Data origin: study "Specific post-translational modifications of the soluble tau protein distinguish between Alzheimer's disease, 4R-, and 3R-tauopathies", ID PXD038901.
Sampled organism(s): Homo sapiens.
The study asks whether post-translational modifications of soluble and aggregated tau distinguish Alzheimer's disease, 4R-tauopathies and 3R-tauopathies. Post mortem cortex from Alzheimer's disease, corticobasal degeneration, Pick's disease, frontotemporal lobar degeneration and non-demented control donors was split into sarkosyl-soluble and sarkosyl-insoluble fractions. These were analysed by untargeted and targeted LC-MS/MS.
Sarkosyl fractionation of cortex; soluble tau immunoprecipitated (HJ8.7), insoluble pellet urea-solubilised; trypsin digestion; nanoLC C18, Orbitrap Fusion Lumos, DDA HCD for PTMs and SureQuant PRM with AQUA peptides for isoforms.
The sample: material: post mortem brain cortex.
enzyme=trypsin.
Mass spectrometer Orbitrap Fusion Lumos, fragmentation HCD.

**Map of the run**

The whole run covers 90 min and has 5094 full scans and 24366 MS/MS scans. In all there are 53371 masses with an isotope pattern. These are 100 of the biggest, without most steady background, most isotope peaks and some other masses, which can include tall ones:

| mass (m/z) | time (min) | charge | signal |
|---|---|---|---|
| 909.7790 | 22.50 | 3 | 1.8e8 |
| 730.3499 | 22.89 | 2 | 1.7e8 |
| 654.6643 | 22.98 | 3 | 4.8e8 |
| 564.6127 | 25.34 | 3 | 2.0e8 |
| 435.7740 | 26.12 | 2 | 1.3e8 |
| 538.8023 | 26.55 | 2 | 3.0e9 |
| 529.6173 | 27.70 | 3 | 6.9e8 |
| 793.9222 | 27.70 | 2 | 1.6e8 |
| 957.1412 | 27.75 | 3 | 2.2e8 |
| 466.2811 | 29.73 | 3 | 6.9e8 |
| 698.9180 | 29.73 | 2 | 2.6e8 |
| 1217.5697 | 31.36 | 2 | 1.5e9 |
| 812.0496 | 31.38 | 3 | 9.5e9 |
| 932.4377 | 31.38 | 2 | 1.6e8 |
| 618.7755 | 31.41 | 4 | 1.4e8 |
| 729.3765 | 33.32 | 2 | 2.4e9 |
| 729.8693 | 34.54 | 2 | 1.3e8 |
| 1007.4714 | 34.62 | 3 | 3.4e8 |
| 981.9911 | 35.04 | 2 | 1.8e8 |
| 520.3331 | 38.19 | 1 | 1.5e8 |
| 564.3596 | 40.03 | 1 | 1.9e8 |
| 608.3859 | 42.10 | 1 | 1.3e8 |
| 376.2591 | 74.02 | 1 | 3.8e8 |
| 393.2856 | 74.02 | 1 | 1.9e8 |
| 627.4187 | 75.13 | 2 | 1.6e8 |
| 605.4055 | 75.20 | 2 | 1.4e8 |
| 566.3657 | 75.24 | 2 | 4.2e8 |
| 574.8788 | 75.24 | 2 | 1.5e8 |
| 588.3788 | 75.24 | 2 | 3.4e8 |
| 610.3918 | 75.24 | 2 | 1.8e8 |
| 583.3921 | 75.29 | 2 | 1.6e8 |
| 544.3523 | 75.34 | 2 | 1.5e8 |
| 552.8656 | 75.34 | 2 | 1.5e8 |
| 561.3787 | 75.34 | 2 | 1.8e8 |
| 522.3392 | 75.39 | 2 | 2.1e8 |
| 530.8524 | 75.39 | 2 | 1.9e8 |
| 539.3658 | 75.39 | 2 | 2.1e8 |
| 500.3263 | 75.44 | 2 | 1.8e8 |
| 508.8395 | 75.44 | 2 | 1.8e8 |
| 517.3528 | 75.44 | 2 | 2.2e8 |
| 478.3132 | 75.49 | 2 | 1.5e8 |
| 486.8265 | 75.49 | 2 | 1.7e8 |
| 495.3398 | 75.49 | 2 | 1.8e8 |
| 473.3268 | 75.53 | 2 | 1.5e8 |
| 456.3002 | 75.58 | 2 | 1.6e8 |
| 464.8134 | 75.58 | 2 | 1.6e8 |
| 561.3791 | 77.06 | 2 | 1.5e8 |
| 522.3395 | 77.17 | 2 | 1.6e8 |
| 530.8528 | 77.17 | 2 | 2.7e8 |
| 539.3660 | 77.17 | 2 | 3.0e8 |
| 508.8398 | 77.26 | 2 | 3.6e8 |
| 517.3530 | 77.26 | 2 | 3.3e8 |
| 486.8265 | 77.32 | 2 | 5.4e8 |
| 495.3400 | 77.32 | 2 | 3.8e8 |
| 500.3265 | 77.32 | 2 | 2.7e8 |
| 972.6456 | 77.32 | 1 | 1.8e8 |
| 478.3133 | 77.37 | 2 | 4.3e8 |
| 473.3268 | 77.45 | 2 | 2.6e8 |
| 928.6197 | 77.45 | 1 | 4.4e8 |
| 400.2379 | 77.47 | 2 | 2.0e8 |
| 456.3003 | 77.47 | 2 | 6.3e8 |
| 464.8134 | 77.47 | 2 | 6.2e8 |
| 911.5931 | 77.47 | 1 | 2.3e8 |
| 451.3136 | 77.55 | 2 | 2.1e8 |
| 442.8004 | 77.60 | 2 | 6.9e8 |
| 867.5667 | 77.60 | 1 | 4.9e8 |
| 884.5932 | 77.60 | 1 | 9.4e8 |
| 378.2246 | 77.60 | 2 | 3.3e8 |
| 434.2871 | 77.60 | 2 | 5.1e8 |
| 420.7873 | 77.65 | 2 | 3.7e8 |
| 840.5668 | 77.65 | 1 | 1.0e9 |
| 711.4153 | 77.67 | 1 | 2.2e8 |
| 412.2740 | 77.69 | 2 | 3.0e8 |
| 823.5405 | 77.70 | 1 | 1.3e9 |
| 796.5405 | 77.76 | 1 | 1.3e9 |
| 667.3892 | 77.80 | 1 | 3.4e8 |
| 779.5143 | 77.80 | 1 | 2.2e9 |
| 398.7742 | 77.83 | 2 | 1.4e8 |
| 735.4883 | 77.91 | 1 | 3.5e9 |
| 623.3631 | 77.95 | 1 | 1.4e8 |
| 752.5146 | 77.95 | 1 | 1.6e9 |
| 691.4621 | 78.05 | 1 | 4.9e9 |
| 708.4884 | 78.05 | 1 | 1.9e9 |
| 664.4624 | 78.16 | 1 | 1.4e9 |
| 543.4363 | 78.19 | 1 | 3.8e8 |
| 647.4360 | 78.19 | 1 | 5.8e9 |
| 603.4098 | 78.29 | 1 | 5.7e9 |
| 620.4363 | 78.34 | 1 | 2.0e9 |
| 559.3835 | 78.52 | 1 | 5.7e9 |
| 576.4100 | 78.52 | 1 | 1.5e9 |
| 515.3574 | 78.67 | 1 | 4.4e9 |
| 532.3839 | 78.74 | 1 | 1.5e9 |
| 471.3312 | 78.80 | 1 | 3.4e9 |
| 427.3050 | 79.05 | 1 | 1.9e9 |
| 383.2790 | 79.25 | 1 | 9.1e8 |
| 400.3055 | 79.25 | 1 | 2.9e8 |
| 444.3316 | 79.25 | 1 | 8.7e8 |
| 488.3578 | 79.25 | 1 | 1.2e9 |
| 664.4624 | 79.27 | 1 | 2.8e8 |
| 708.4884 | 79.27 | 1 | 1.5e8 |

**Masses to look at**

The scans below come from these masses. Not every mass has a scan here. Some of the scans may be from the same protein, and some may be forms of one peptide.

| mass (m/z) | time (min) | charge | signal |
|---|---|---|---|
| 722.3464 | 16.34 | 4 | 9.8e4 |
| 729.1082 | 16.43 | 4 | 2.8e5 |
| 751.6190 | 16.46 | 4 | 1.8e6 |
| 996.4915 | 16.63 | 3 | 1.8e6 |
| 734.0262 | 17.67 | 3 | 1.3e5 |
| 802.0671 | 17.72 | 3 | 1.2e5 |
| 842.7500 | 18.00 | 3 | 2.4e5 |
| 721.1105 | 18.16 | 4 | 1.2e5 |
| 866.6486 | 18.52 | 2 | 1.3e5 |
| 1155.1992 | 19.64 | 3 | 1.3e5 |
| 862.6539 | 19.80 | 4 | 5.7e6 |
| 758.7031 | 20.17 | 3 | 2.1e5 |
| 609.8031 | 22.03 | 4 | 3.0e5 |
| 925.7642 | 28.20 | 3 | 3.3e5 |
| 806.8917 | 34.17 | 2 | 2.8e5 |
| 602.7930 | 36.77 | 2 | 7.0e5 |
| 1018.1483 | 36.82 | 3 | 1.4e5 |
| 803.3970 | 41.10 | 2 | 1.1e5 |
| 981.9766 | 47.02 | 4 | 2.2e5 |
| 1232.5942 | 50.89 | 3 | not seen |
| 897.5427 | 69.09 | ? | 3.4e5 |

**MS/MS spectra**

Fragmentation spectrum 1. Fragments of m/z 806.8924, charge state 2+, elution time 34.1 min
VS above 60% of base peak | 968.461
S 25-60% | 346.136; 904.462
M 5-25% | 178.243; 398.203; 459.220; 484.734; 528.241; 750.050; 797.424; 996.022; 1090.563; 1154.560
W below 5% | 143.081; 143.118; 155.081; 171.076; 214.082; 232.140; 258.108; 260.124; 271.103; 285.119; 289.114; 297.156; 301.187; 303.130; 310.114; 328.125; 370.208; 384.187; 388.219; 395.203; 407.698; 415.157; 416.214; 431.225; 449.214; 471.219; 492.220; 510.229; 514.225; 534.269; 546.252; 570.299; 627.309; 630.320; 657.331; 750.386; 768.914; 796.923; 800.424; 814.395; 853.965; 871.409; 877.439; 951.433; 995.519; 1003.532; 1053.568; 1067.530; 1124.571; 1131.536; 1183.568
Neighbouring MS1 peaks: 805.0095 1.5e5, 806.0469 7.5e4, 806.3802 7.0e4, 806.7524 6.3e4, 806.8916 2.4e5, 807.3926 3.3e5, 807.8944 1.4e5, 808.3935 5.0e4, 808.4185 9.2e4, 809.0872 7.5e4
Interpreted peaks: internal-PG at 155.081; b2-H2O at 214.082; b3-H2O at 271.103; b3 at 289.114; b4-H2O at 328.125; b4 at 346.136; y8++ at 407.698; a5 at 431.225; b5 at 459.220; y10++ at 484.734; b6-H2O at 528.241; y11++ at 534.269; b6 at 546.252; y6 at 570.299; b7-H2O at 627.309; y8-CH4SO at 750.386; y8 at 814.395; y9 at 871.409; y10-CH4SO at 904.462; y10-NH3 at 951.433; y10 at 968.461; y11-CH4SO at 1003.532; y11 at 1067.530; y12-CH4SO at 1090.563; y12 at 1154.560
Best candidate: [Carbamyl]-STGGISVPGPM[Oxidation]GPSGPR, probability 0.70; or [Carbamyl]-STGGISVPGP[Oxidation]MGPSGPR, probability 0.15

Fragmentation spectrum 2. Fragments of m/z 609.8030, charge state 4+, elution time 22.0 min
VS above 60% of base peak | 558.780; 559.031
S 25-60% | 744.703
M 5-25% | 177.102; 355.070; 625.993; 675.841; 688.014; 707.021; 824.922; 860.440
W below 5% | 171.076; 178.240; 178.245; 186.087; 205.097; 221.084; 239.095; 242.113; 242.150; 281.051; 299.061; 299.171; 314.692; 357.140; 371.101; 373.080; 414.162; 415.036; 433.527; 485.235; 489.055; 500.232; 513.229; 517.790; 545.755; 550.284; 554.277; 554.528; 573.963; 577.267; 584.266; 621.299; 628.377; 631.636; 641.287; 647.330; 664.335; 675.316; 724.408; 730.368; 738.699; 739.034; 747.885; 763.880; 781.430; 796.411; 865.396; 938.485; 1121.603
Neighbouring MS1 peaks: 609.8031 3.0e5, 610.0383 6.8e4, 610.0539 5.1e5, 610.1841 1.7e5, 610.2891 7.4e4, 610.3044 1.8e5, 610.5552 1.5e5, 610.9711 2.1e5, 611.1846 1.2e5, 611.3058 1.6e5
Interpreted peaks: a2 at 177.102; b2 at 205.097; internal-P[Oxidation]GA at 242.113; internal-GP[Oxidation]K at 299.171; internal-P[Oxidation]GAD at 357.140; internal-P[Oxidation]GADG at 414.162; internal-P[Oxidation]GADGV at 513.229; y18+++ at 550.284; y12-H2O++ at 554.277; y25++++ at 558.780; y25++++ isotope at 559.031; y19+++ at 573.963; y21+++ at 625.993; y14++ at 647.330; y22+++ at 664.335; y15++ at 675.841; y23+++ at 688.014; y24+++ at 707.021; y25+++ at 744.703; y17++ at 796.411; y18++ at 824.922; y19++ at 860.440; y21++ at 938.485
Best candidate: GFP[Oxidation]GADGVAGP[Oxidation]KGPAGERGSP[Oxidation]GPAGPK, probability 0.20; or GFP[Oxidation]GADGVAGP[Oxidation]KGPAGERGSPGPAGP[Oxidation]K, probability 0.10

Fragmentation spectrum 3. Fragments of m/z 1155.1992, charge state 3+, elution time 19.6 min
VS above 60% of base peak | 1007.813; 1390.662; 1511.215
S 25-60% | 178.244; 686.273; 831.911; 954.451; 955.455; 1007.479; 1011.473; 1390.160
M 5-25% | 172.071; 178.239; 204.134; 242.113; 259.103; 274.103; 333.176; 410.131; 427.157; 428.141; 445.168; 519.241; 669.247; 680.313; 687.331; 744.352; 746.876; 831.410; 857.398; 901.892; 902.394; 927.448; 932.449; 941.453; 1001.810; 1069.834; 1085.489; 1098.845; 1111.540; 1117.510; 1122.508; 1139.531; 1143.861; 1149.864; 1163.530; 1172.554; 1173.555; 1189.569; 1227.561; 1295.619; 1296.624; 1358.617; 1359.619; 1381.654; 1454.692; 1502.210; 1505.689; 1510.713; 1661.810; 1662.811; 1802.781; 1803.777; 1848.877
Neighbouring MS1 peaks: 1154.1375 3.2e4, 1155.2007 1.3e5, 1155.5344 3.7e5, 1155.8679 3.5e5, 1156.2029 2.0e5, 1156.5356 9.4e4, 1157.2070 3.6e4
Interpreted peaks: b2 at 172.071; y2 at 204.134; internal-P[Oxidation]GA at 242.113; b3 at 259.103; internal-SGE at 274.103; y3 at 333.176; b5-H2O at 427.157; b5-NH3 at 428.141; b5 at 445.168; y5 at 519.241; b8-NH3 at 669.247; b8 at 686.273; y7 at 687.331; y8 at 744.352; y9 at 857.398; y10 at 954.451; y10 isotope at 955.455; y11 at 1011.473; y12-NH3 at 1122.508; y12 at 1139.531; y14 at 1295.619; y14 isotope at 1296.624
Best candidate: GNSGEP[Oxidation]GAP[Oxidation]GSKGDTGAKGEP[Oxidation]GP[Oxidation]VGVQGPP[Oxidation]GPAGEEGK, probability 0.40

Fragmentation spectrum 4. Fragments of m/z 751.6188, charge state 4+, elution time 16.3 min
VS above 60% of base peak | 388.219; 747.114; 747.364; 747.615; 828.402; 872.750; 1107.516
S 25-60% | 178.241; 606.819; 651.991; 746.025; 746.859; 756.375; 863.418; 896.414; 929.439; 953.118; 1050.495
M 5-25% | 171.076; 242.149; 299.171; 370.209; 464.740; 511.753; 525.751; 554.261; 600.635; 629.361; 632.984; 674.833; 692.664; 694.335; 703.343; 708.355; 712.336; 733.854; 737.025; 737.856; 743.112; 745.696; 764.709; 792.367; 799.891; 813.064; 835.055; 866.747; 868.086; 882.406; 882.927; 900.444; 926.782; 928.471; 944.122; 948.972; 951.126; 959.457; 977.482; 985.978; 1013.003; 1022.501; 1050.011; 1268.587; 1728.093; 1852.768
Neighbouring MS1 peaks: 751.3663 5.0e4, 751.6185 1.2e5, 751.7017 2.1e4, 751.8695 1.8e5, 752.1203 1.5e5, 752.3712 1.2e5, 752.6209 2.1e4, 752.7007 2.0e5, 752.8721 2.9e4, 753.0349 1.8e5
Interpreted peaks: internal-P[Oxidation]G at 171.076; internal-P[Oxidation]K at 242.149; internal-GP[Oxidation]K at 299.171; y4-H2O at 370.209; y4 at 388.219; y10++ at 464.740; b12++ at 525.751; b13++ at 554.261; y13++ at 606.819; y7 at 629.361; y20+++ at 632.984; y21+++ at 651.991; b15++ at 674.833; b23+++ at 692.664; b16++ at 703.343; b8 at 712.336; b17-H2O++ at 737.856; b17++ at 746.859; precursor-H2O++++ at 747.114; precursor-NH3++++ at 747.364; precursor-NH3++++ isotope at 747.615; y16++ at 756.375; y25+++ at 764.709; b26+++ at 792.367; y17++ at 799.891; y18++ at 828.402; b28+++ at 835.055; b29+++ at 872.750; b10 at 882.406; b20++ at 896.414; y30+++ at 926.782; y10 at 928.471; b31+++ at 929.439; y20++ at 948.972; b32+++ at 953.118; y21++ at 977.482; y22++ at 1013.003; a12 at 1022.501; b12 at 1050.495; b13 at 1107.516
Best candidate: GPAGERGSP[Oxidation]GPAGP[Oxidation]KGSP[Oxidation]GEAGRP[Oxidation]GEAGLP[Oxidation]GAK, probability 0.40

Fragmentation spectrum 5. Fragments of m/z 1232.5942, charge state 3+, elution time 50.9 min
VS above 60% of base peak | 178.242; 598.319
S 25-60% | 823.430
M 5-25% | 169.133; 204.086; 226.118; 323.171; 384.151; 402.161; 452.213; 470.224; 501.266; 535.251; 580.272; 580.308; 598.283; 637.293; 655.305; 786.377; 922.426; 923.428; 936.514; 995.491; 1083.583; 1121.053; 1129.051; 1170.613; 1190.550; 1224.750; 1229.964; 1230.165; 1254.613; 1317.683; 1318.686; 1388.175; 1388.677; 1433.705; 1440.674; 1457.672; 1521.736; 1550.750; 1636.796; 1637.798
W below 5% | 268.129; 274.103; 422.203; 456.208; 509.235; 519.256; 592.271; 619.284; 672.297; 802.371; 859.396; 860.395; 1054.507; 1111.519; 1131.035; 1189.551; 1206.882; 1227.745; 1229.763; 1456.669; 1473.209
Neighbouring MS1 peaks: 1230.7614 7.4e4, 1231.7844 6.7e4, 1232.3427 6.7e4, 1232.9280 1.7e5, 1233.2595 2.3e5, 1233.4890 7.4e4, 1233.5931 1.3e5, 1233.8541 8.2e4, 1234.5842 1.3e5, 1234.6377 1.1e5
Interpreted peaks: internal-PQ at 226.118; internal-GPP[Oxidation] at 268.129; b3 at 274.103; internal-PQP at 323.171; b5-H2O at 384.151; b5 at 402.161; internal-P[Oxidation]GPPG at 422.203; internal-PPQE at 452.213; y4 at 501.266; internal-PP[Oxidation]GPPG at 519.256; internal-PP[Oxidation]GPP[Oxidation]G at 535.251; b7-H2O at 580.272; y5-H2O at 580.308; b7 at 598.283; y5 at 598.319; b8-H2O at 637.293; b8 at 655.305; y7 at 823.430; b11 at 922.426; b11 isotope at 923.428; y8 at 936.514; y9 at 1083.583; y10 at 1170.613; b14 at 1189.551; y11 at 1317.683; y11 isotope at 1318.686; b17 at 1456.669; y14 at 1636.796; y14 isotope at 1637.798
Best candidate: TGDAGPVGPP[Oxidation]GPP[Oxidation]GPP[Oxidation]GPPGPPSAGFDFSFLPQPPQEK, probability 0.35

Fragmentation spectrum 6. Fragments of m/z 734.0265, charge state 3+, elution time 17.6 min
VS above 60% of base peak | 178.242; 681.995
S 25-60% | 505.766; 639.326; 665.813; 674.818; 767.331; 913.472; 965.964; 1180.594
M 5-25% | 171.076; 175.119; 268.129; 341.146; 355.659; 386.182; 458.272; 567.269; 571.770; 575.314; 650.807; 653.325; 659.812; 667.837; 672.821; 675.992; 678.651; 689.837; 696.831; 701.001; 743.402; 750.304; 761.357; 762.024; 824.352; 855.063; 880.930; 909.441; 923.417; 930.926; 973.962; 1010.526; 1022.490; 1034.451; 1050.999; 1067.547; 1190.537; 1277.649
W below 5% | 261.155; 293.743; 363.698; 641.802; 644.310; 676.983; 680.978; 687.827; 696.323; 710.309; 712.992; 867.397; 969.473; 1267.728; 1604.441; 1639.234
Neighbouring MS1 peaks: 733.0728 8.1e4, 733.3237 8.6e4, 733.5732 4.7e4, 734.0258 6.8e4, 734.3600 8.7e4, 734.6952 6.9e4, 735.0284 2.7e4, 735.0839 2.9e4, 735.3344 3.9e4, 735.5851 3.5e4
Interpreted peaks: y3 at 261.155; internal-P[Oxidation]GP at 268.129; internal-GP[Oxidation]P[Oxidation]G at 341.146; y11++ at 505.766; y6 at 575.314; y14++ at 639.326; y22+++ at 644.310; y15++ at 667.837; y23+++ at 681.995; y24+++ at 701.001; y8 at 743.402; y20++ at 880.930; y21++ at 909.441; y10 at 913.472; b11 at 923.417; y22++ at 965.964; y11 at 1010.526; y23++ at 1022.490; y24++ at 1050.999; y12 at 1067.547; y13 at 1180.594; b14 at 1190.537; y14 at 1277.649
Best candidate: VGP[Oxidation]P[Oxidation]GPSGNAGPP[Oxidation]GPP[Oxidation]GPAGKEGGK, probability 0.75

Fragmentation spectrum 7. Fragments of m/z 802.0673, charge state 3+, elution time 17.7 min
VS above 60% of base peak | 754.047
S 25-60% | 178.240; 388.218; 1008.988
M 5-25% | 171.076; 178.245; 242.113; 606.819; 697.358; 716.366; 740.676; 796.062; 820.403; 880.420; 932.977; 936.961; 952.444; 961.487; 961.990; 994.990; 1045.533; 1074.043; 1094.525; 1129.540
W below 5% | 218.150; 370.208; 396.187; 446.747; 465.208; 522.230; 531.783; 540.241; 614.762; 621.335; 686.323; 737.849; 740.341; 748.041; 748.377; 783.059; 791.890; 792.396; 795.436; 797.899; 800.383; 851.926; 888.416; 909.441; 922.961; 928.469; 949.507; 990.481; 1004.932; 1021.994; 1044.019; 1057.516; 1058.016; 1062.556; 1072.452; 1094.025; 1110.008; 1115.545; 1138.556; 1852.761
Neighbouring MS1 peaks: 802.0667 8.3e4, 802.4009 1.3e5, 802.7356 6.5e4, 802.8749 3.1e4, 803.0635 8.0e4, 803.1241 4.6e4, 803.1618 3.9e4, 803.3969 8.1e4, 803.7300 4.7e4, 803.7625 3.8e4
Interpreted peaks: y2 at 218.150; internal-GSP at 242.113; y4-H2O at 370.208; y4 at 388.218; internal-P[Oxidation]GPAG at 396.187; b6-H2O at 465.208; b7-H2O at 522.230; b7 at 540.241; y13++ at 606.819; y24+++ at 716.366; y16++ at 748.377; y25+++ at 754.047; y26+++ at 783.059; y17++ at 791.890; y17++ isotope at 792.396; precursor-H2O+++ at 796.062; y18++ at 820.403; b20++ at 888.416; b11 at 909.441; y10 at 928.469; y20++ at 932.977; b22++ at 952.444; y21++ at 961.487; y21++ isotope at 961.990; b23++ at 1008.988; y23++ at 1045.533; y24++ at 1074.043; b25++ at 1094.025; b25++ isotope at 1094.525; b26++ at 1129.540
Best candidate: GSP[Oxidation]GPAGPKGSPGEAGRP[Oxidation]GEAGLP[Oxidation]GAK, probability 0.70

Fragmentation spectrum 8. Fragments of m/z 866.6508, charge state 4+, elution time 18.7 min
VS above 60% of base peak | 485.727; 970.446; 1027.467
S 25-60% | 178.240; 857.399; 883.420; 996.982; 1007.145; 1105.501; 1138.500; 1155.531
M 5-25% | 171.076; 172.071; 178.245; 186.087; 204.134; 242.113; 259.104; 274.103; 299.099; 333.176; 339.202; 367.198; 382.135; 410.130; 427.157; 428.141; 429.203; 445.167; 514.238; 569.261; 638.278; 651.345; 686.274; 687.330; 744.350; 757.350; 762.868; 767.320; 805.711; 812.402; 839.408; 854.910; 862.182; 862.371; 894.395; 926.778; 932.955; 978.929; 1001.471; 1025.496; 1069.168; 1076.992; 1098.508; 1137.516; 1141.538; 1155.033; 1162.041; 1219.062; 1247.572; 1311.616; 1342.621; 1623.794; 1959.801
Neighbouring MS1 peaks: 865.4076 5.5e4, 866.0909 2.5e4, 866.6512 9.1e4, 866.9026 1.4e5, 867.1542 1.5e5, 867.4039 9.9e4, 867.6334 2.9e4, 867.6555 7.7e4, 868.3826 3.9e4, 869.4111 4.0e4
Interpreted peaks: internal-P[Oxidation]G at 171.076; b2 at 172.071; internal-QG at 186.087; y2 at 204.134; internal-P[Oxidation]GA at 242.113; b3 at 259.104; internal-SGE at 274.103; b4-NH3 at 299.099; y3 at 333.176; internal-P[Oxidation]GPV at 367.198; b5-H2O at 427.157; b5-NH3 at 428.141; y9++ at 429.203; b5 at 445.167; y10++ at 485.727; y11++ at 514.238; y12-H2O++ at 569.261; b8 at 686.274; y7 at 687.330; y8 at 744.350; y18++ at 839.408; y9 at 857.399; y30+++ at 926.778; y10 at 970.446; b22++ at 978.929; y33+++ at 1007.145; y11 at 1027.467; y35+++ at 1069.168; b24++ at 1076.992; b25++ at 1105.501; y12-H2O at 1137.516; y12-NH3 at 1138.500; b26++ at 1155.033; y12 at 1155.531; b27++ at 1219.062; b28++ at 1247.572; y14 at 1311.616
Best candidate: GNSGEP[Oxidation]GAP[Oxidation]GSKGDTGAKGEP[Oxidation]GPVGVQGP[Oxidation]P[Oxidation]GPAGEEGK, probability 0.35

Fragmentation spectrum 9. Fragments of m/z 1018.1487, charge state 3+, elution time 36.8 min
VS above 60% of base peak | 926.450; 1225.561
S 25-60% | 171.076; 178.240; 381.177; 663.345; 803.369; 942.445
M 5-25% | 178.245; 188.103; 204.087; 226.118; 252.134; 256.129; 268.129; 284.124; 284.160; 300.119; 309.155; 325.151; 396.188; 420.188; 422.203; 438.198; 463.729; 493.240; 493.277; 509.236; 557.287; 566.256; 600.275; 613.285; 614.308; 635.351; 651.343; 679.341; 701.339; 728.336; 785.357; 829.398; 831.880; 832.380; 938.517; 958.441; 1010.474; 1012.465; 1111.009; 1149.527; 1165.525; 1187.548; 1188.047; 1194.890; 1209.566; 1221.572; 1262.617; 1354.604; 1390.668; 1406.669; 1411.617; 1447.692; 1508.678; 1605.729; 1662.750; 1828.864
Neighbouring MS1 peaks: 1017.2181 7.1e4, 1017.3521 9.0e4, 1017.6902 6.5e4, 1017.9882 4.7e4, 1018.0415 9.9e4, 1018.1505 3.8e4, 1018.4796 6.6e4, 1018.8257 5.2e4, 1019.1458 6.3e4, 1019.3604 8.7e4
Interpreted peaks: internal-P[Oxidation]G at 171.076; internal-PQ at 226.118; internal-PGP at 252.134; internal-P[Oxidation]GP at 268.129; internal-PGE at 284.124; b3 at 284.160; internal-GEP[Oxidation] at 300.119; internal-GPPG at 309.155; internal-GPP[Oxidation]G at 325.151; internal-P[Oxidation]GPP[Oxidation] at 381.177; internal-P[Oxidation]GAPG at 396.188; internal-P[Oxidation]GPP[Oxidation]G at 438.198; y10++ at 463.729; internal-PP[Oxidation]GAPG at 493.240; internal-P[Oxidation]GPP[Oxidation]GA at 509.236; y5 at 557.287; y13++ at 613.285; y6 at 614.308; a8 at 651.343; b8 at 679.341; y7 at 701.339; y17++ at 803.369; y9 at 829.398; y18++ at 831.880; y18++ isotope at 832.380; y10 at 926.450; precursor-NH3+++ at 1012.465; y25++ at 1187.548; y25++ isotope at 1188.047; y13 at 1225.561; b14 at 1262.617; y14 at 1354.604; b15 at 1390.668; y15 at 1411.617; b16 at 1447.692; y16 at 1508.678; y17 at 1605.729; y18 at 1662.750
Best candidate: GLP[Oxidation]GPP[Oxidation]GAPGPQGFQGPPGEP[Oxidation]GEPGASGPMGPR, probability 0.35

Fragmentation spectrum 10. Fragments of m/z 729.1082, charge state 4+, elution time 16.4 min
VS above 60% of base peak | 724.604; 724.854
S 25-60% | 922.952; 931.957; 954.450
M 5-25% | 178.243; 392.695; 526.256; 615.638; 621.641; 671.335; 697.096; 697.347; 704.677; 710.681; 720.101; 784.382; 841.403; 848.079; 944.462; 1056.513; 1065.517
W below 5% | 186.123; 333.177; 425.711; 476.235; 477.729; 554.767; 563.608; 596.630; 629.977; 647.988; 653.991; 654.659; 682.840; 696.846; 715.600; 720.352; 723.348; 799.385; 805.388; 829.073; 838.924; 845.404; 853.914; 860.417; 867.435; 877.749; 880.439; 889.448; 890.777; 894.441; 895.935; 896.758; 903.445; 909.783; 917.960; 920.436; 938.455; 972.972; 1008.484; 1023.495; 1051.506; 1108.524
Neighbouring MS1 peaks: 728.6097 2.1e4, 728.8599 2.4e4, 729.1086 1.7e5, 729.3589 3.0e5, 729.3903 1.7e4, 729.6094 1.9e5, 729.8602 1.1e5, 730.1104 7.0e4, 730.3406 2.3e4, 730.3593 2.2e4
Interpreted peaks: internal-GK at 186.123; y3 at 333.177; y8++ at 392.695; b9-H2O++ at 425.711; b10-H2O++ at 476.235; y10++ at 477.729; b6 at 526.256; y12++ at 554.767; b20+++ at 621.641; y20+++ at 629.977; b21+++ at 653.991; y7 at 671.335; y30++++ at 696.846; y30++++ isotope at 697.096; y30++++ 2nd isotope at 697.347; b23+++ at 710.681; precursor-H2O++++ at 724.604; precursor-NH3++++ at 724.854; y8 at 784.382; y26+++ at 829.073; y9 at 841.403; b18-NH3++ at 845.404; y27+++ at 848.079; b18++ at 853.914; y18++ at 860.417; y28+++ at 890.777; b19-H2O++ at 894.441; y19++ at 895.935; b19++ at 903.445; y29+++ at 909.783; b20-H2O++ at 922.952; b20++ at 931.957; y20++ at 944.462; y10 at 954.450; y21++ at 972.972; b11-H2O at 1008.484; y22++ at 1023.495; y11 at 1051.506; b23-H2O++ at 1056.513; b23++ at 1065.517; y12 at 1108.524
Best candidate: EGGKGPRGETGPAGRP[Oxidation]GEVGPP[Oxidation]GP[Oxidation]P[Oxidation]GPAGEK, probability 0.65

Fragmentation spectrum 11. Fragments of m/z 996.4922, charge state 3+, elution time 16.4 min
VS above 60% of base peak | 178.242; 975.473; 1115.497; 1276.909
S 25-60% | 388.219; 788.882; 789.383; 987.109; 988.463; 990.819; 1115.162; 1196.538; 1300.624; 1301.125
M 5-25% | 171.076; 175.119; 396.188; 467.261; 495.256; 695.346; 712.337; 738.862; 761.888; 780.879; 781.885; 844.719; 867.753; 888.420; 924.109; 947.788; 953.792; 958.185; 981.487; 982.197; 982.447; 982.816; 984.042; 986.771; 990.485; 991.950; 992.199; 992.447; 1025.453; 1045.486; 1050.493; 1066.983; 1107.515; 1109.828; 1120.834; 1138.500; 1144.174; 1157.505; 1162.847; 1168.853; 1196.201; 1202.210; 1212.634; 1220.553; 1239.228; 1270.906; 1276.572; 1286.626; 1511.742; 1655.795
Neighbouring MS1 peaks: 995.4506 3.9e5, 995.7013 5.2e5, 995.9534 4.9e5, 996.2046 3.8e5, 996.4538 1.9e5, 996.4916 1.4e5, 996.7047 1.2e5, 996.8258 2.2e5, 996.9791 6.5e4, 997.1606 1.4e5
Interpreted peaks: y4 at 388.219; b16++ at 695.346; b8 at 712.337; b17++ at 738.862; b20++ at 888.420; precursor-H2O+++ at 990.485; precursor-NH3+++ at 990.819; b12 at 1050.493; b13 at 1107.515; y13 at 1212.634; b29++ at 1300.624; b29++ isotope at 1301.125; y16 at 1511.742; y18 at 1655.795
Best candidate: GPAGERGSP[Oxidation]GPAGPKGSP[Oxidation]GEAGRP[Oxidation]GEAGLP[Oxidation]GAK, probability 0.35

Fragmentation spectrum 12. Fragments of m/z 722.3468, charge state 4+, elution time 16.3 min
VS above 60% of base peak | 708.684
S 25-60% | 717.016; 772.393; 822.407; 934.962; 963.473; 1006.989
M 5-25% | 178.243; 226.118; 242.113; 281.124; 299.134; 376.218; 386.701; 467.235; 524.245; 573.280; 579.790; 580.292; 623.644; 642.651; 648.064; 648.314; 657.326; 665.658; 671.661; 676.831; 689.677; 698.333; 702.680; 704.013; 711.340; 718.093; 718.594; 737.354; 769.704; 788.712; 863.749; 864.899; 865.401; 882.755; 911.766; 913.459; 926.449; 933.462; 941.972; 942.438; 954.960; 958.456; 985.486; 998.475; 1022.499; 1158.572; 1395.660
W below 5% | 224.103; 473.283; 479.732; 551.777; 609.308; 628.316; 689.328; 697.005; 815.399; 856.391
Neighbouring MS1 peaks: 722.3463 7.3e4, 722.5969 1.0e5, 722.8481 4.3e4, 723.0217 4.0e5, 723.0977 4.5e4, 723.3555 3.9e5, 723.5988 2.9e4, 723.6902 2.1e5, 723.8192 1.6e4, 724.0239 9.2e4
Interpreted peaks: b3-H2O at 224.103; b3 at 242.113; b4-H2O at 281.124; b4 at 299.134; y4 at 376.218; y10++ at 467.235; b6 at 524.245; y13++ at 579.790; y13++ isotope at 580.292; precursor-NH3++++ at 718.093; b20-NH3++ at 856.391; b20++ at 864.899; y10 at 933.462; y13 at 1158.572
Best candidate: GPSGPQGPGGPP[Oxidation]GPKGNSGEPGAP[Oxidation]GSKGDTGAK, probability 0.20; or GPSGPQGP[Oxidation]GGPPGPKGNSGEPGAP[Oxidation]GSKGDTGAK, probability 0.20

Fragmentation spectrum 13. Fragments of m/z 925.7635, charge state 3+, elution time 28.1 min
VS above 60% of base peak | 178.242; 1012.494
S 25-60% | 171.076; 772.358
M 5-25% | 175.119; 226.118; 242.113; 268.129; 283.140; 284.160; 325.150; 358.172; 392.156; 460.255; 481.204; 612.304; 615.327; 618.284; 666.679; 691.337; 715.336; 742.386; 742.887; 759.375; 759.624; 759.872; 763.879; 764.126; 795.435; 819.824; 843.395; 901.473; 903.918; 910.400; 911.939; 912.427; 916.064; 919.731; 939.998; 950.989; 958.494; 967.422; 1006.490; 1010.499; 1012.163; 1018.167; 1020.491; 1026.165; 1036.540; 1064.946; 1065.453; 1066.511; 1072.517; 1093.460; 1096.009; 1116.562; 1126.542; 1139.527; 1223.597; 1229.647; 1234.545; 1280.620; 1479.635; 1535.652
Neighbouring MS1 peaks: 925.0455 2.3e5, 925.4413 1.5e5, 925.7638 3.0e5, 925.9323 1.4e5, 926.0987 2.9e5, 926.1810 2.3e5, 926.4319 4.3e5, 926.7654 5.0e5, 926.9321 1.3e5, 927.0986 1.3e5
Interpreted peaks: y1 at 175.119; internal-AGP at 226.118; internal-GPS at 242.113; internal-GPP[Oxidation] at 268.129; b3 at 283.140; internal-P[Oxidation]GL at 284.160; internal-GPP[Oxidation]G at 325.150; y7++ at 358.172; b6-NH3 at 481.204; y13++ at 612.304; y6 at 618.284; y7 at 715.336; y8 at 772.358; y9 at 843.395; b20++ at 910.400; b11-NH3 at 967.422; y23++ at 1096.009; y12 at 1126.542; y24++ at 1139.527; y13 at 1223.597; b14-NH3 at 1234.545; y14 at 1280.620; b17-NH3 at 1535.652
Best candidate: QGPSGASGERGPP[Oxidation]GP[Oxidation]MGPP[Oxidation]GLAGPP[Oxidation]GESGR, probability 0.20; or QGPSGASGERGPP[Oxidation]GPM[Oxidation]GPP[Oxidation]GLAGPP[Oxidation]GESGR, probability 0.15

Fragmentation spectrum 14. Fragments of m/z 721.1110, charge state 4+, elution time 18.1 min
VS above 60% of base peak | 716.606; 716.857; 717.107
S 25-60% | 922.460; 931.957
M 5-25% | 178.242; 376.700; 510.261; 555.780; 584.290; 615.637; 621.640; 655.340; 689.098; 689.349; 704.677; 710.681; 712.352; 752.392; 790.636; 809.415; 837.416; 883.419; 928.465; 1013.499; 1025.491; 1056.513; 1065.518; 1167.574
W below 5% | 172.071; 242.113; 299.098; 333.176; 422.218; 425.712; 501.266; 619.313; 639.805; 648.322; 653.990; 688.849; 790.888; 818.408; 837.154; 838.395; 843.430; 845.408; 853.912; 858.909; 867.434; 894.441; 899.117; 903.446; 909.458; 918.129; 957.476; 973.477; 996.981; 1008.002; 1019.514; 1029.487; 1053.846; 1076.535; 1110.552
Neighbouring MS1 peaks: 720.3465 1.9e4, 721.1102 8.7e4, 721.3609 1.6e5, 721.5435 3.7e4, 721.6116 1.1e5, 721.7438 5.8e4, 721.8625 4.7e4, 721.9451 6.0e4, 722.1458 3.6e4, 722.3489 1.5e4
Interpreted peaks: y3 at 333.176; y8++ at 376.700; b9-H2O++ at 425.712; y5 at 501.266; y11++ at 510.261; y20+++ at 619.313; b20+++ at 621.640; b21+++ at 653.990; y7 at 655.340; y30++++ at 688.849; y30++++ isotope at 689.098; y30++++ 2nd isotope at 689.349; b23+++ at 710.681; precursor-H2O++++ at 716.606; precursor-NH3++++ at 716.857; precursor-NH3++++ isotope at 717.107; y8 at 752.392; y9 at 809.415; y26+++ at 818.408; y27+++ at 837.416; b18++ at 853.912; b19-H2O++ at 894.441; y29+++ at 899.117; b19++ at 903.446; y30+++ at 918.129; y10 at 922.460; y20++ at 928.465; b20++ at 931.957; y11 at 1019.514; b23-H2O++ at 1056.513; b23++ at 1065.518; y12 at 1076.535
Best candidate: EGGKGPRGETGPAGRP[Oxidation]GEVGPP[Oxidation]GPPGPAGEK, probability 0.50; or EGGKGPRGETGP[Oxidation]AGRPGEVGPP[Oxidation]GPPGPAGEK, probability 0.20

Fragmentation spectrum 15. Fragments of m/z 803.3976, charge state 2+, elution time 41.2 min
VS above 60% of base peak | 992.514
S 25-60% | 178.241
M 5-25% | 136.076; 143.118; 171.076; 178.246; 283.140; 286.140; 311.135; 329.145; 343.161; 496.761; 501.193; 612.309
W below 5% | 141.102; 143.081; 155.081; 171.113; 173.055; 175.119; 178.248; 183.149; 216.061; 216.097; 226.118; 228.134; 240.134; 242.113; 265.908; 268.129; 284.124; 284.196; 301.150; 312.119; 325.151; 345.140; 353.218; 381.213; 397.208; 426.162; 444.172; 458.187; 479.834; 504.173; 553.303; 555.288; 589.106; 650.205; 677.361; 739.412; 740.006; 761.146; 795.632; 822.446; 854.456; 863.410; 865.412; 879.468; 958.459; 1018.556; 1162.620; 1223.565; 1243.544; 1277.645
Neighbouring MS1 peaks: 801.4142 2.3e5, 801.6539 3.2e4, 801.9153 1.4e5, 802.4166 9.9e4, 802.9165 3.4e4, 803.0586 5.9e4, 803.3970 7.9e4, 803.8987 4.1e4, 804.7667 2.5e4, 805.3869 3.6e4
Interpreted peaks: Imm-Y at 136.076; b3 at 242.113; a4 at 301.150; b4-H2O at 311.135; b4 at 329.145; b5-H2O at 426.162; b5 at 444.172; b6 at 501.193; y9++ at 553.303; y5 at 739.412; y10 at 1162.620; y11 at 1277.645
Best candidate: SGPSDGPTAPYQPR[Label:13C(6)15N(4)]R[Label:13C(6)15N(4)], probability 0.50

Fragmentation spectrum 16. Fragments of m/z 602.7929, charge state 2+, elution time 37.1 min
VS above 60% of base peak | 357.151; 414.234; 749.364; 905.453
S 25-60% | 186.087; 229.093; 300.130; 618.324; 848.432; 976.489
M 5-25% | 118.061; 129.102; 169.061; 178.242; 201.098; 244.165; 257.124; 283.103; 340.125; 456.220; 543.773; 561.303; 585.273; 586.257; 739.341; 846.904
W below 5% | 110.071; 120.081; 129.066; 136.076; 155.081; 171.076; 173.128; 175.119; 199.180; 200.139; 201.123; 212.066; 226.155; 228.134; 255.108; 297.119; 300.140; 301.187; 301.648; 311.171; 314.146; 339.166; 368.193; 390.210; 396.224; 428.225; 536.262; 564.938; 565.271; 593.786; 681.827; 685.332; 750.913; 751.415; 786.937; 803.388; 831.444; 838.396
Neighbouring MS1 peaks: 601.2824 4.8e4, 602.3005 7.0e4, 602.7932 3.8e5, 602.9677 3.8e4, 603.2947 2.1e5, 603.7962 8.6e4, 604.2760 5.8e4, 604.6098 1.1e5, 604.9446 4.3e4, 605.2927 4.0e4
Interpreted peaks: Imm-F at 120.081; internal-AG at 129.066; y1-H2O at 129.102; internal-GP at 155.081; internal-P[Oxidation]G at 171.076; a2 at 201.098; b2-NH3 at 212.066; y2-H2O at 226.155; internal-AGV at 228.134; b2 at 229.093; y2 at 244.165; internal-QAG at 257.124; b3-NH3 at 283.103; b3 at 300.130; y3 at 301.187; b4-NH3 at 340.125; b4 at 357.151; y4-H2O at 396.224; y4 at 414.234; a5 at 428.225; b5 at 456.220; y5 at 561.303; precursor-H2O++ at 593.786; y6 at 618.324; y7 at 749.364; y8 at 848.432; y9 at 905.453; y10 at 976.489
Best candidate: [Carbamyl]-GQAGVMGFP[Oxidation]GPK, probability 0.90

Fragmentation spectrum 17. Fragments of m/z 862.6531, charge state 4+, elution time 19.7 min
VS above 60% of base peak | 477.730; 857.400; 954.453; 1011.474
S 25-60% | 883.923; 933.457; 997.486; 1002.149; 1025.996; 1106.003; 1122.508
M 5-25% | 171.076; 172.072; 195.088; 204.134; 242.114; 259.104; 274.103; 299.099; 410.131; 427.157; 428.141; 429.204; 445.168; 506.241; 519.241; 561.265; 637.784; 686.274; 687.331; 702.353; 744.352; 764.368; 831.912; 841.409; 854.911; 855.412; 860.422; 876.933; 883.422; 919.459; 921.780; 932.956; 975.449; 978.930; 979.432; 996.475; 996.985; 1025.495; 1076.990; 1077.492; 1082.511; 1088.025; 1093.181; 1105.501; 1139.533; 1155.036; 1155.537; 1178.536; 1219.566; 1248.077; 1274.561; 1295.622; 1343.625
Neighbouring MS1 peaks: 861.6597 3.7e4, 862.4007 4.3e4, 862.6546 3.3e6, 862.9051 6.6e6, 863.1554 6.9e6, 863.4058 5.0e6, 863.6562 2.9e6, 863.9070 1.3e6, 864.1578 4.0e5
Interpreted peaks: internal-P[Oxidation]G at 171.076; b2 at 172.072; y2 at 204.134; internal-P[Oxidation]GA at 242.114; b3 at 259.104; internal-SGE at 274.103; b4-NH3 at 299.099; b5-H2O at 427.157; b5-NH3 at 428.141; y9++ at 429.204; b5 at 445.168; y10++ at 477.730; y11++ at 506.241; y5 at 519.241; y12-H2O++ at 561.265; b8 at 686.274; y7 at 687.331; y8 at 744.352; y9 at 857.400; y10 at 954.453; b22++ at 978.930; b22++ isotope at 979.432; y11 at 1011.474; b24++ at 1076.990; b24++ isotope at 1077.492; b25++ at 1105.501; b25++ isotope at 1106.003; y12-NH3 at 1122.508; y12 at 1139.533; b26++ at 1155.036; b26++ isotope at 1155.537; y14 at 1295.622; b30-H2O++ at 1343.625
Best candidate: GNSGEP[Oxidation]GAP[Oxidation]GSKGDTGAKGEP[Oxidation]GPVGVQGPP[Oxidation]GPAGEEGK, probability 0.35

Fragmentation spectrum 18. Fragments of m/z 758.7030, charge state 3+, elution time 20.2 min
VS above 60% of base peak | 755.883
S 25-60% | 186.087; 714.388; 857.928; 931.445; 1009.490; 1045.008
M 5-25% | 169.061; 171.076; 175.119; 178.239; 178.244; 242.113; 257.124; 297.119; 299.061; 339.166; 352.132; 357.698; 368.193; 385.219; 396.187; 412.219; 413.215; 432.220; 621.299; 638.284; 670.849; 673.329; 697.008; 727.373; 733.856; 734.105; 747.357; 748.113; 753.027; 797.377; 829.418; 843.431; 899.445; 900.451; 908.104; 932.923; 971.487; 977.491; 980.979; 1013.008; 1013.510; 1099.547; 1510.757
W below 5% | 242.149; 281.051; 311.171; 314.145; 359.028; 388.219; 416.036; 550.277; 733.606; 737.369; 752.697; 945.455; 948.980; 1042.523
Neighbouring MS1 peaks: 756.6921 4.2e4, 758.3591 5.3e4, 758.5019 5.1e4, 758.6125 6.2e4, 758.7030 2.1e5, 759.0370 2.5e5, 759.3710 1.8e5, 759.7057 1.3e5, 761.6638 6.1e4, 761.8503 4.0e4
Interpreted peaks: b2-NH3 at 169.061; internal-P[Oxidation]G at 171.076; y1 at 175.119; b2 at 186.087; internal-P[Oxidation]K at 242.149; b3 at 257.124; b4-NH3 at 297.119; b4 at 314.145; internal-M[Oxidation]GF at 352.132; y7++ at 357.698; a5 at 385.219; b5-NH3 at 396.187; internal-P[Oxidation]GP[Oxidation]K at 412.219; b5 at 413.215; y4 at 432.220; y12++ at 550.277; y14++ at 670.849; y21+++ at 673.329; y22+++ at 697.008; y7 at 714.388; precursor-CH4SO+++ at 737.369; precursor-H2O+++ at 752.697; precursor-NH3+++ at 753.027; y16++ at 755.883; y17++ at 829.418; y8 at 843.431; y18++ at 857.928; y19-CH4SO++ at 899.445; y9 at 900.451; y19++ at 931.445; y20-CH4SO++ at 948.980; y10 at 971.487; y21-CH4SO++ at 977.491; y20++ at 980.979; y21++ at 1009.490; y22-CH4SO++ at 1013.008; y22-CH4SO++ isotope at 1013.510; y11 at 1042.523; y22++ at 1045.008; y12 at 1099.547; y16 at 1510.757
Best candidate: GQAGVM[Oxidation]GFP[Oxidation]GP[Oxidation]KGAAGEPGKAGER, probability 0.75

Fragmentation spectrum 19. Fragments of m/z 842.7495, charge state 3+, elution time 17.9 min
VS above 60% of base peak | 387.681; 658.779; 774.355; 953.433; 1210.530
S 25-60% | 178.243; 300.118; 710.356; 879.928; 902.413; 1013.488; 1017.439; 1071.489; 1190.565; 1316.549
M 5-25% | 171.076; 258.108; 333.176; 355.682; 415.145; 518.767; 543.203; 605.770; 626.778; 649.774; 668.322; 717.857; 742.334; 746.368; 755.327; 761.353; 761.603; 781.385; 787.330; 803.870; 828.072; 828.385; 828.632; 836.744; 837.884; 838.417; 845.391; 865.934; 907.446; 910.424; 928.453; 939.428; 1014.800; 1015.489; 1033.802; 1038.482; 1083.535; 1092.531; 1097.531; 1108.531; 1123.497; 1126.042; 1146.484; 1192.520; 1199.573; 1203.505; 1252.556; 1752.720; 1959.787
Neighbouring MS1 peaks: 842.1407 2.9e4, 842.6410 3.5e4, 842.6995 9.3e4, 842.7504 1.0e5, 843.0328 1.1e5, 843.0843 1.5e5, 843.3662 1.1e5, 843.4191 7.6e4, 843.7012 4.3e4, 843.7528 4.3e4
Interpreted peaks: internal-AGE at 258.108; internal-P[Oxidation]GE at 300.118; y3 at 333.176; b11++ at 518.767; b14++ at 668.322; b15++ at 717.857; b16++ at 746.368; precursor-H2O+++ at 836.744; b19++ at 879.928; b20++ at 928.453; b22++ at 1013.488; y22++ at 1015.489; y12 at 1092.531; b24++ at 1097.531; y24++ at 1108.531; b25++ at 1126.042; b26++ at 1190.565
Best candidate: GPRGETGPAGRP[Oxidation]GEVGPP[Oxidation]GPP[Oxidation]GPAGEK, probability 0.35

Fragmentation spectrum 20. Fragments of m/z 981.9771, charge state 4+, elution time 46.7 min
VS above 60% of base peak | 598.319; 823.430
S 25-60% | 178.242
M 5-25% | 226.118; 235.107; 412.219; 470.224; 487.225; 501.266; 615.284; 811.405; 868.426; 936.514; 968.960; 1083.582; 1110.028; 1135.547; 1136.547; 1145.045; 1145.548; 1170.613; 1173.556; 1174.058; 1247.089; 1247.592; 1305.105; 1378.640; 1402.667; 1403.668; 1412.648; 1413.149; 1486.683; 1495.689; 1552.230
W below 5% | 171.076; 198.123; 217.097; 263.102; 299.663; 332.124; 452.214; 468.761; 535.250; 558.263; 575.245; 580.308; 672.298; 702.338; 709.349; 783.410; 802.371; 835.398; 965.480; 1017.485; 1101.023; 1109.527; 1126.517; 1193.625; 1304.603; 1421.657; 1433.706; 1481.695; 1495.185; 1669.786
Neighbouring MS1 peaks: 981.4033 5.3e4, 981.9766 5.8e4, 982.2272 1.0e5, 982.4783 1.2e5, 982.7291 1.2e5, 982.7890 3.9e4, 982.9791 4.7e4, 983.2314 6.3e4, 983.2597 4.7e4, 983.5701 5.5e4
Interpreted peaks: internal-P[Oxidation]G at 171.076; internal-PQ-CO at 198.123; internal-FS-H2O at 217.097; internal-PQ at 226.118; internal-FS at 235.107; internal-FD at 263.102; y5++ at 299.663; y7++ at 412.219; internal-PPQE at 452.214; y8++ at 468.761; b5 at 487.225; y4 at 501.266; internal-PP[Oxidation]GPP[Oxidation]G at 535.250; b6 at 558.263; internal-PSAGFD at 575.245; y5-H2O at 580.308; y5 at 598.319; b7 at 615.284; y6-NH3 at 709.349; a9 at 783.410; b9 at 811.405; y7 at 823.430; b19++ at 835.398; b10 at 868.426; y8 at 936.514; b11 at 965.480; b22++ at 968.960; b23++ at 1017.485; y9 at 1083.582; b25-NH3++ at 1101.023; b25++ at 1109.527; b25++ isotope at 1110.028; b13 at 1135.547; b13 isotope at 1136.547; b26++ at 1145.045; b26++ isotope at 1145.548; y10 at 1170.613; b27++ at 1173.556; b27++ isotope at 1174.058; b28++ at 1247.089; b28++ isotope at 1247.592; b29++ at 1304.603; b16 at 1402.667; b16 isotope at 1403.668; b31-H2O++ at 1412.648; b31-NH3++ at 1413.149; b31++ at 1421.657; b32-NH3++ at 1486.683; b32++ at 1495.185; b32++ isotope at 1495.689; b19 at 1669.786
Best candidate: GRTGDAGPVGPP[Oxidation]GPP[Oxidation]GPP[Oxidation]GPP[Oxidation]GPPSAGFDFSFLPQPPQEK, probability 0.65

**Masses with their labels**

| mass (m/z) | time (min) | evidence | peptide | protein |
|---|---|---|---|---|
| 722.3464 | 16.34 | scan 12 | GPSGPQGPGGPP[Oxidation]GPKGNSGEPGAP[Oxidation]GSKGDTGAK (only a guess) | COL1A1, if the peptide is right |
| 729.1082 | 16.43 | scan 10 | EGGKGPRGETGPAGRP[Oxidation]GEVGPP[Oxidation]GP[Oxidation]P[Oxidation]GPAGEK (uncertain) | COL1A1, if the peptide is right |
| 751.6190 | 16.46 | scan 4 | GPAGERGSP[Oxidation]GPAGP[Oxidation]KGSP[Oxidation]GEAGRP[Oxidation]GEAGLP[Oxidation]GAK (only a guess) | COL1A1, if the peptide is right |
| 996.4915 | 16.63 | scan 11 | GPAGERGSP[Oxidation]GPAGPKGSP[Oxidation]GEAGRP[Oxidation]GEAGLP[Oxidation]GAK (only a guess) | COL1A1, if the peptide is right |
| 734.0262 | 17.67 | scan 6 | VGP[Oxidation]P[Oxidation]GPSGNAGPP[Oxidation]GPP[Oxidation]GPAGKEGGK (uncertain) | COL1A1, if the peptide is right |
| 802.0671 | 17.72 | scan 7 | GSP[Oxidation]GPAGPKGSPGEAGRP[Oxidation]GEAGLP[Oxidation]GAK (uncertain) | COL1A1, if the peptide is right |
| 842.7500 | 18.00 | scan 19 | GPRGETGPAGRP[Oxidation]GEVGPP[Oxidation]GPP[Oxidation]GPAGEK (only a guess) | COL1A1, if the peptide is right |
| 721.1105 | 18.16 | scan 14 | EGGKGPRGETGPAGRP[Oxidation]GEVGPP[Oxidation]GPPGPAGEK (only a guess) | COL1A1, if the peptide is right |
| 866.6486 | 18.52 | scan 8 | GNSGEP[Oxidation]GAP[Oxidation]GSKGDTGAKGEP[Oxidation]GPVGVQGP[Oxidation]P[Oxidation]GPAGEEGK (only a guess) | COL1A1, if the peptide is right |
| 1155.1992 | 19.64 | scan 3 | GNSGEP[Oxidation]GAP[Oxidation]GSKGDTGAKGEP[Oxidation]GP[Oxidation]VGVQGPP[Oxidation]GPAGEEGK (only a guess) | COL1A1, if the peptide is right |
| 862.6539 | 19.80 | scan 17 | GNSGEP[Oxidation]GAP[Oxidation]GSKGDTGAKGEP[Oxidation]GPVGVQGPP[Oxidation]GPAGEEGK (only a guess) | COL1A1, if the peptide is right |
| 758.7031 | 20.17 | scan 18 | GQAGVM[Oxidation]GFP[Oxidation]GP[Oxidation]KGAAGEPGKAGER (uncertain) | COL1A1, if the peptide is right |
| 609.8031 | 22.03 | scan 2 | GFP[Oxidation]GADGVAGP[Oxidation]KGPAGERGSP[Oxidation]GPAGPK (only a guess) | COL1A1, if the peptide is right |
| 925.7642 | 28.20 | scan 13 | QGPSGASGERGPP[Oxidation]GP[Oxidation]MGPP[Oxidation]GLAGPP[Oxidation]GESGR (only a guess) | COL1A1, if the peptide is right |
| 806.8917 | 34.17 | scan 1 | [Carbamyl]-STGGISVPGPM[Oxidation]GPSGPR (site uncertain) | COL1A1 |
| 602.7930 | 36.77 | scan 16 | [Carbamyl]-GQAGVMGFP[Oxidation]GPK | COL1A1 |
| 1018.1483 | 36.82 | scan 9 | GLP[Oxidation]GPP[Oxidation]GAPGPQGFQGPPGEP[Oxidation]GEPGASGPMGPR (only a guess) | COL1A1, if the peptide is right |
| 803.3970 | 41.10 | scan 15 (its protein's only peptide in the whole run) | SGPSDGPTAPYQPR[Label:13C(6)15N(4)]R[Label:13C(6)15N(4)] (only a guess) | PRRT4, if the peptide is right (rests on one peptide) |
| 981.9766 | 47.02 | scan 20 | GRTGDAGPVGPP[Oxidation]GPP[Oxidation]GPP[Oxidation]GPP[Oxidation]GPPSAGFDFSFLPQPPQEK (uncertain) | COL1A1, if the peptide is right |
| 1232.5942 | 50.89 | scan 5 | TGDAGPVGPP[Oxidation]GPP[Oxidation]GPP[Oxidation]GPPGPPSAGFDFSFLPQPPQEK (only a guess) | COL1A1, if the peptide is right |
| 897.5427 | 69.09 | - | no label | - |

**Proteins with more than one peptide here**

- Scans 1 and 16: 2 peptides of Collagen alpha-1(I) chain (COL1A1, P02452). These scans cover residues 171-187 and 575-586 of its 1464 residues. Scans 2, 3, 4, 5, 6, 7, 8, 9, 10, 11, 12, 13, 14, 17, 18, 19 and 20 may belong here too.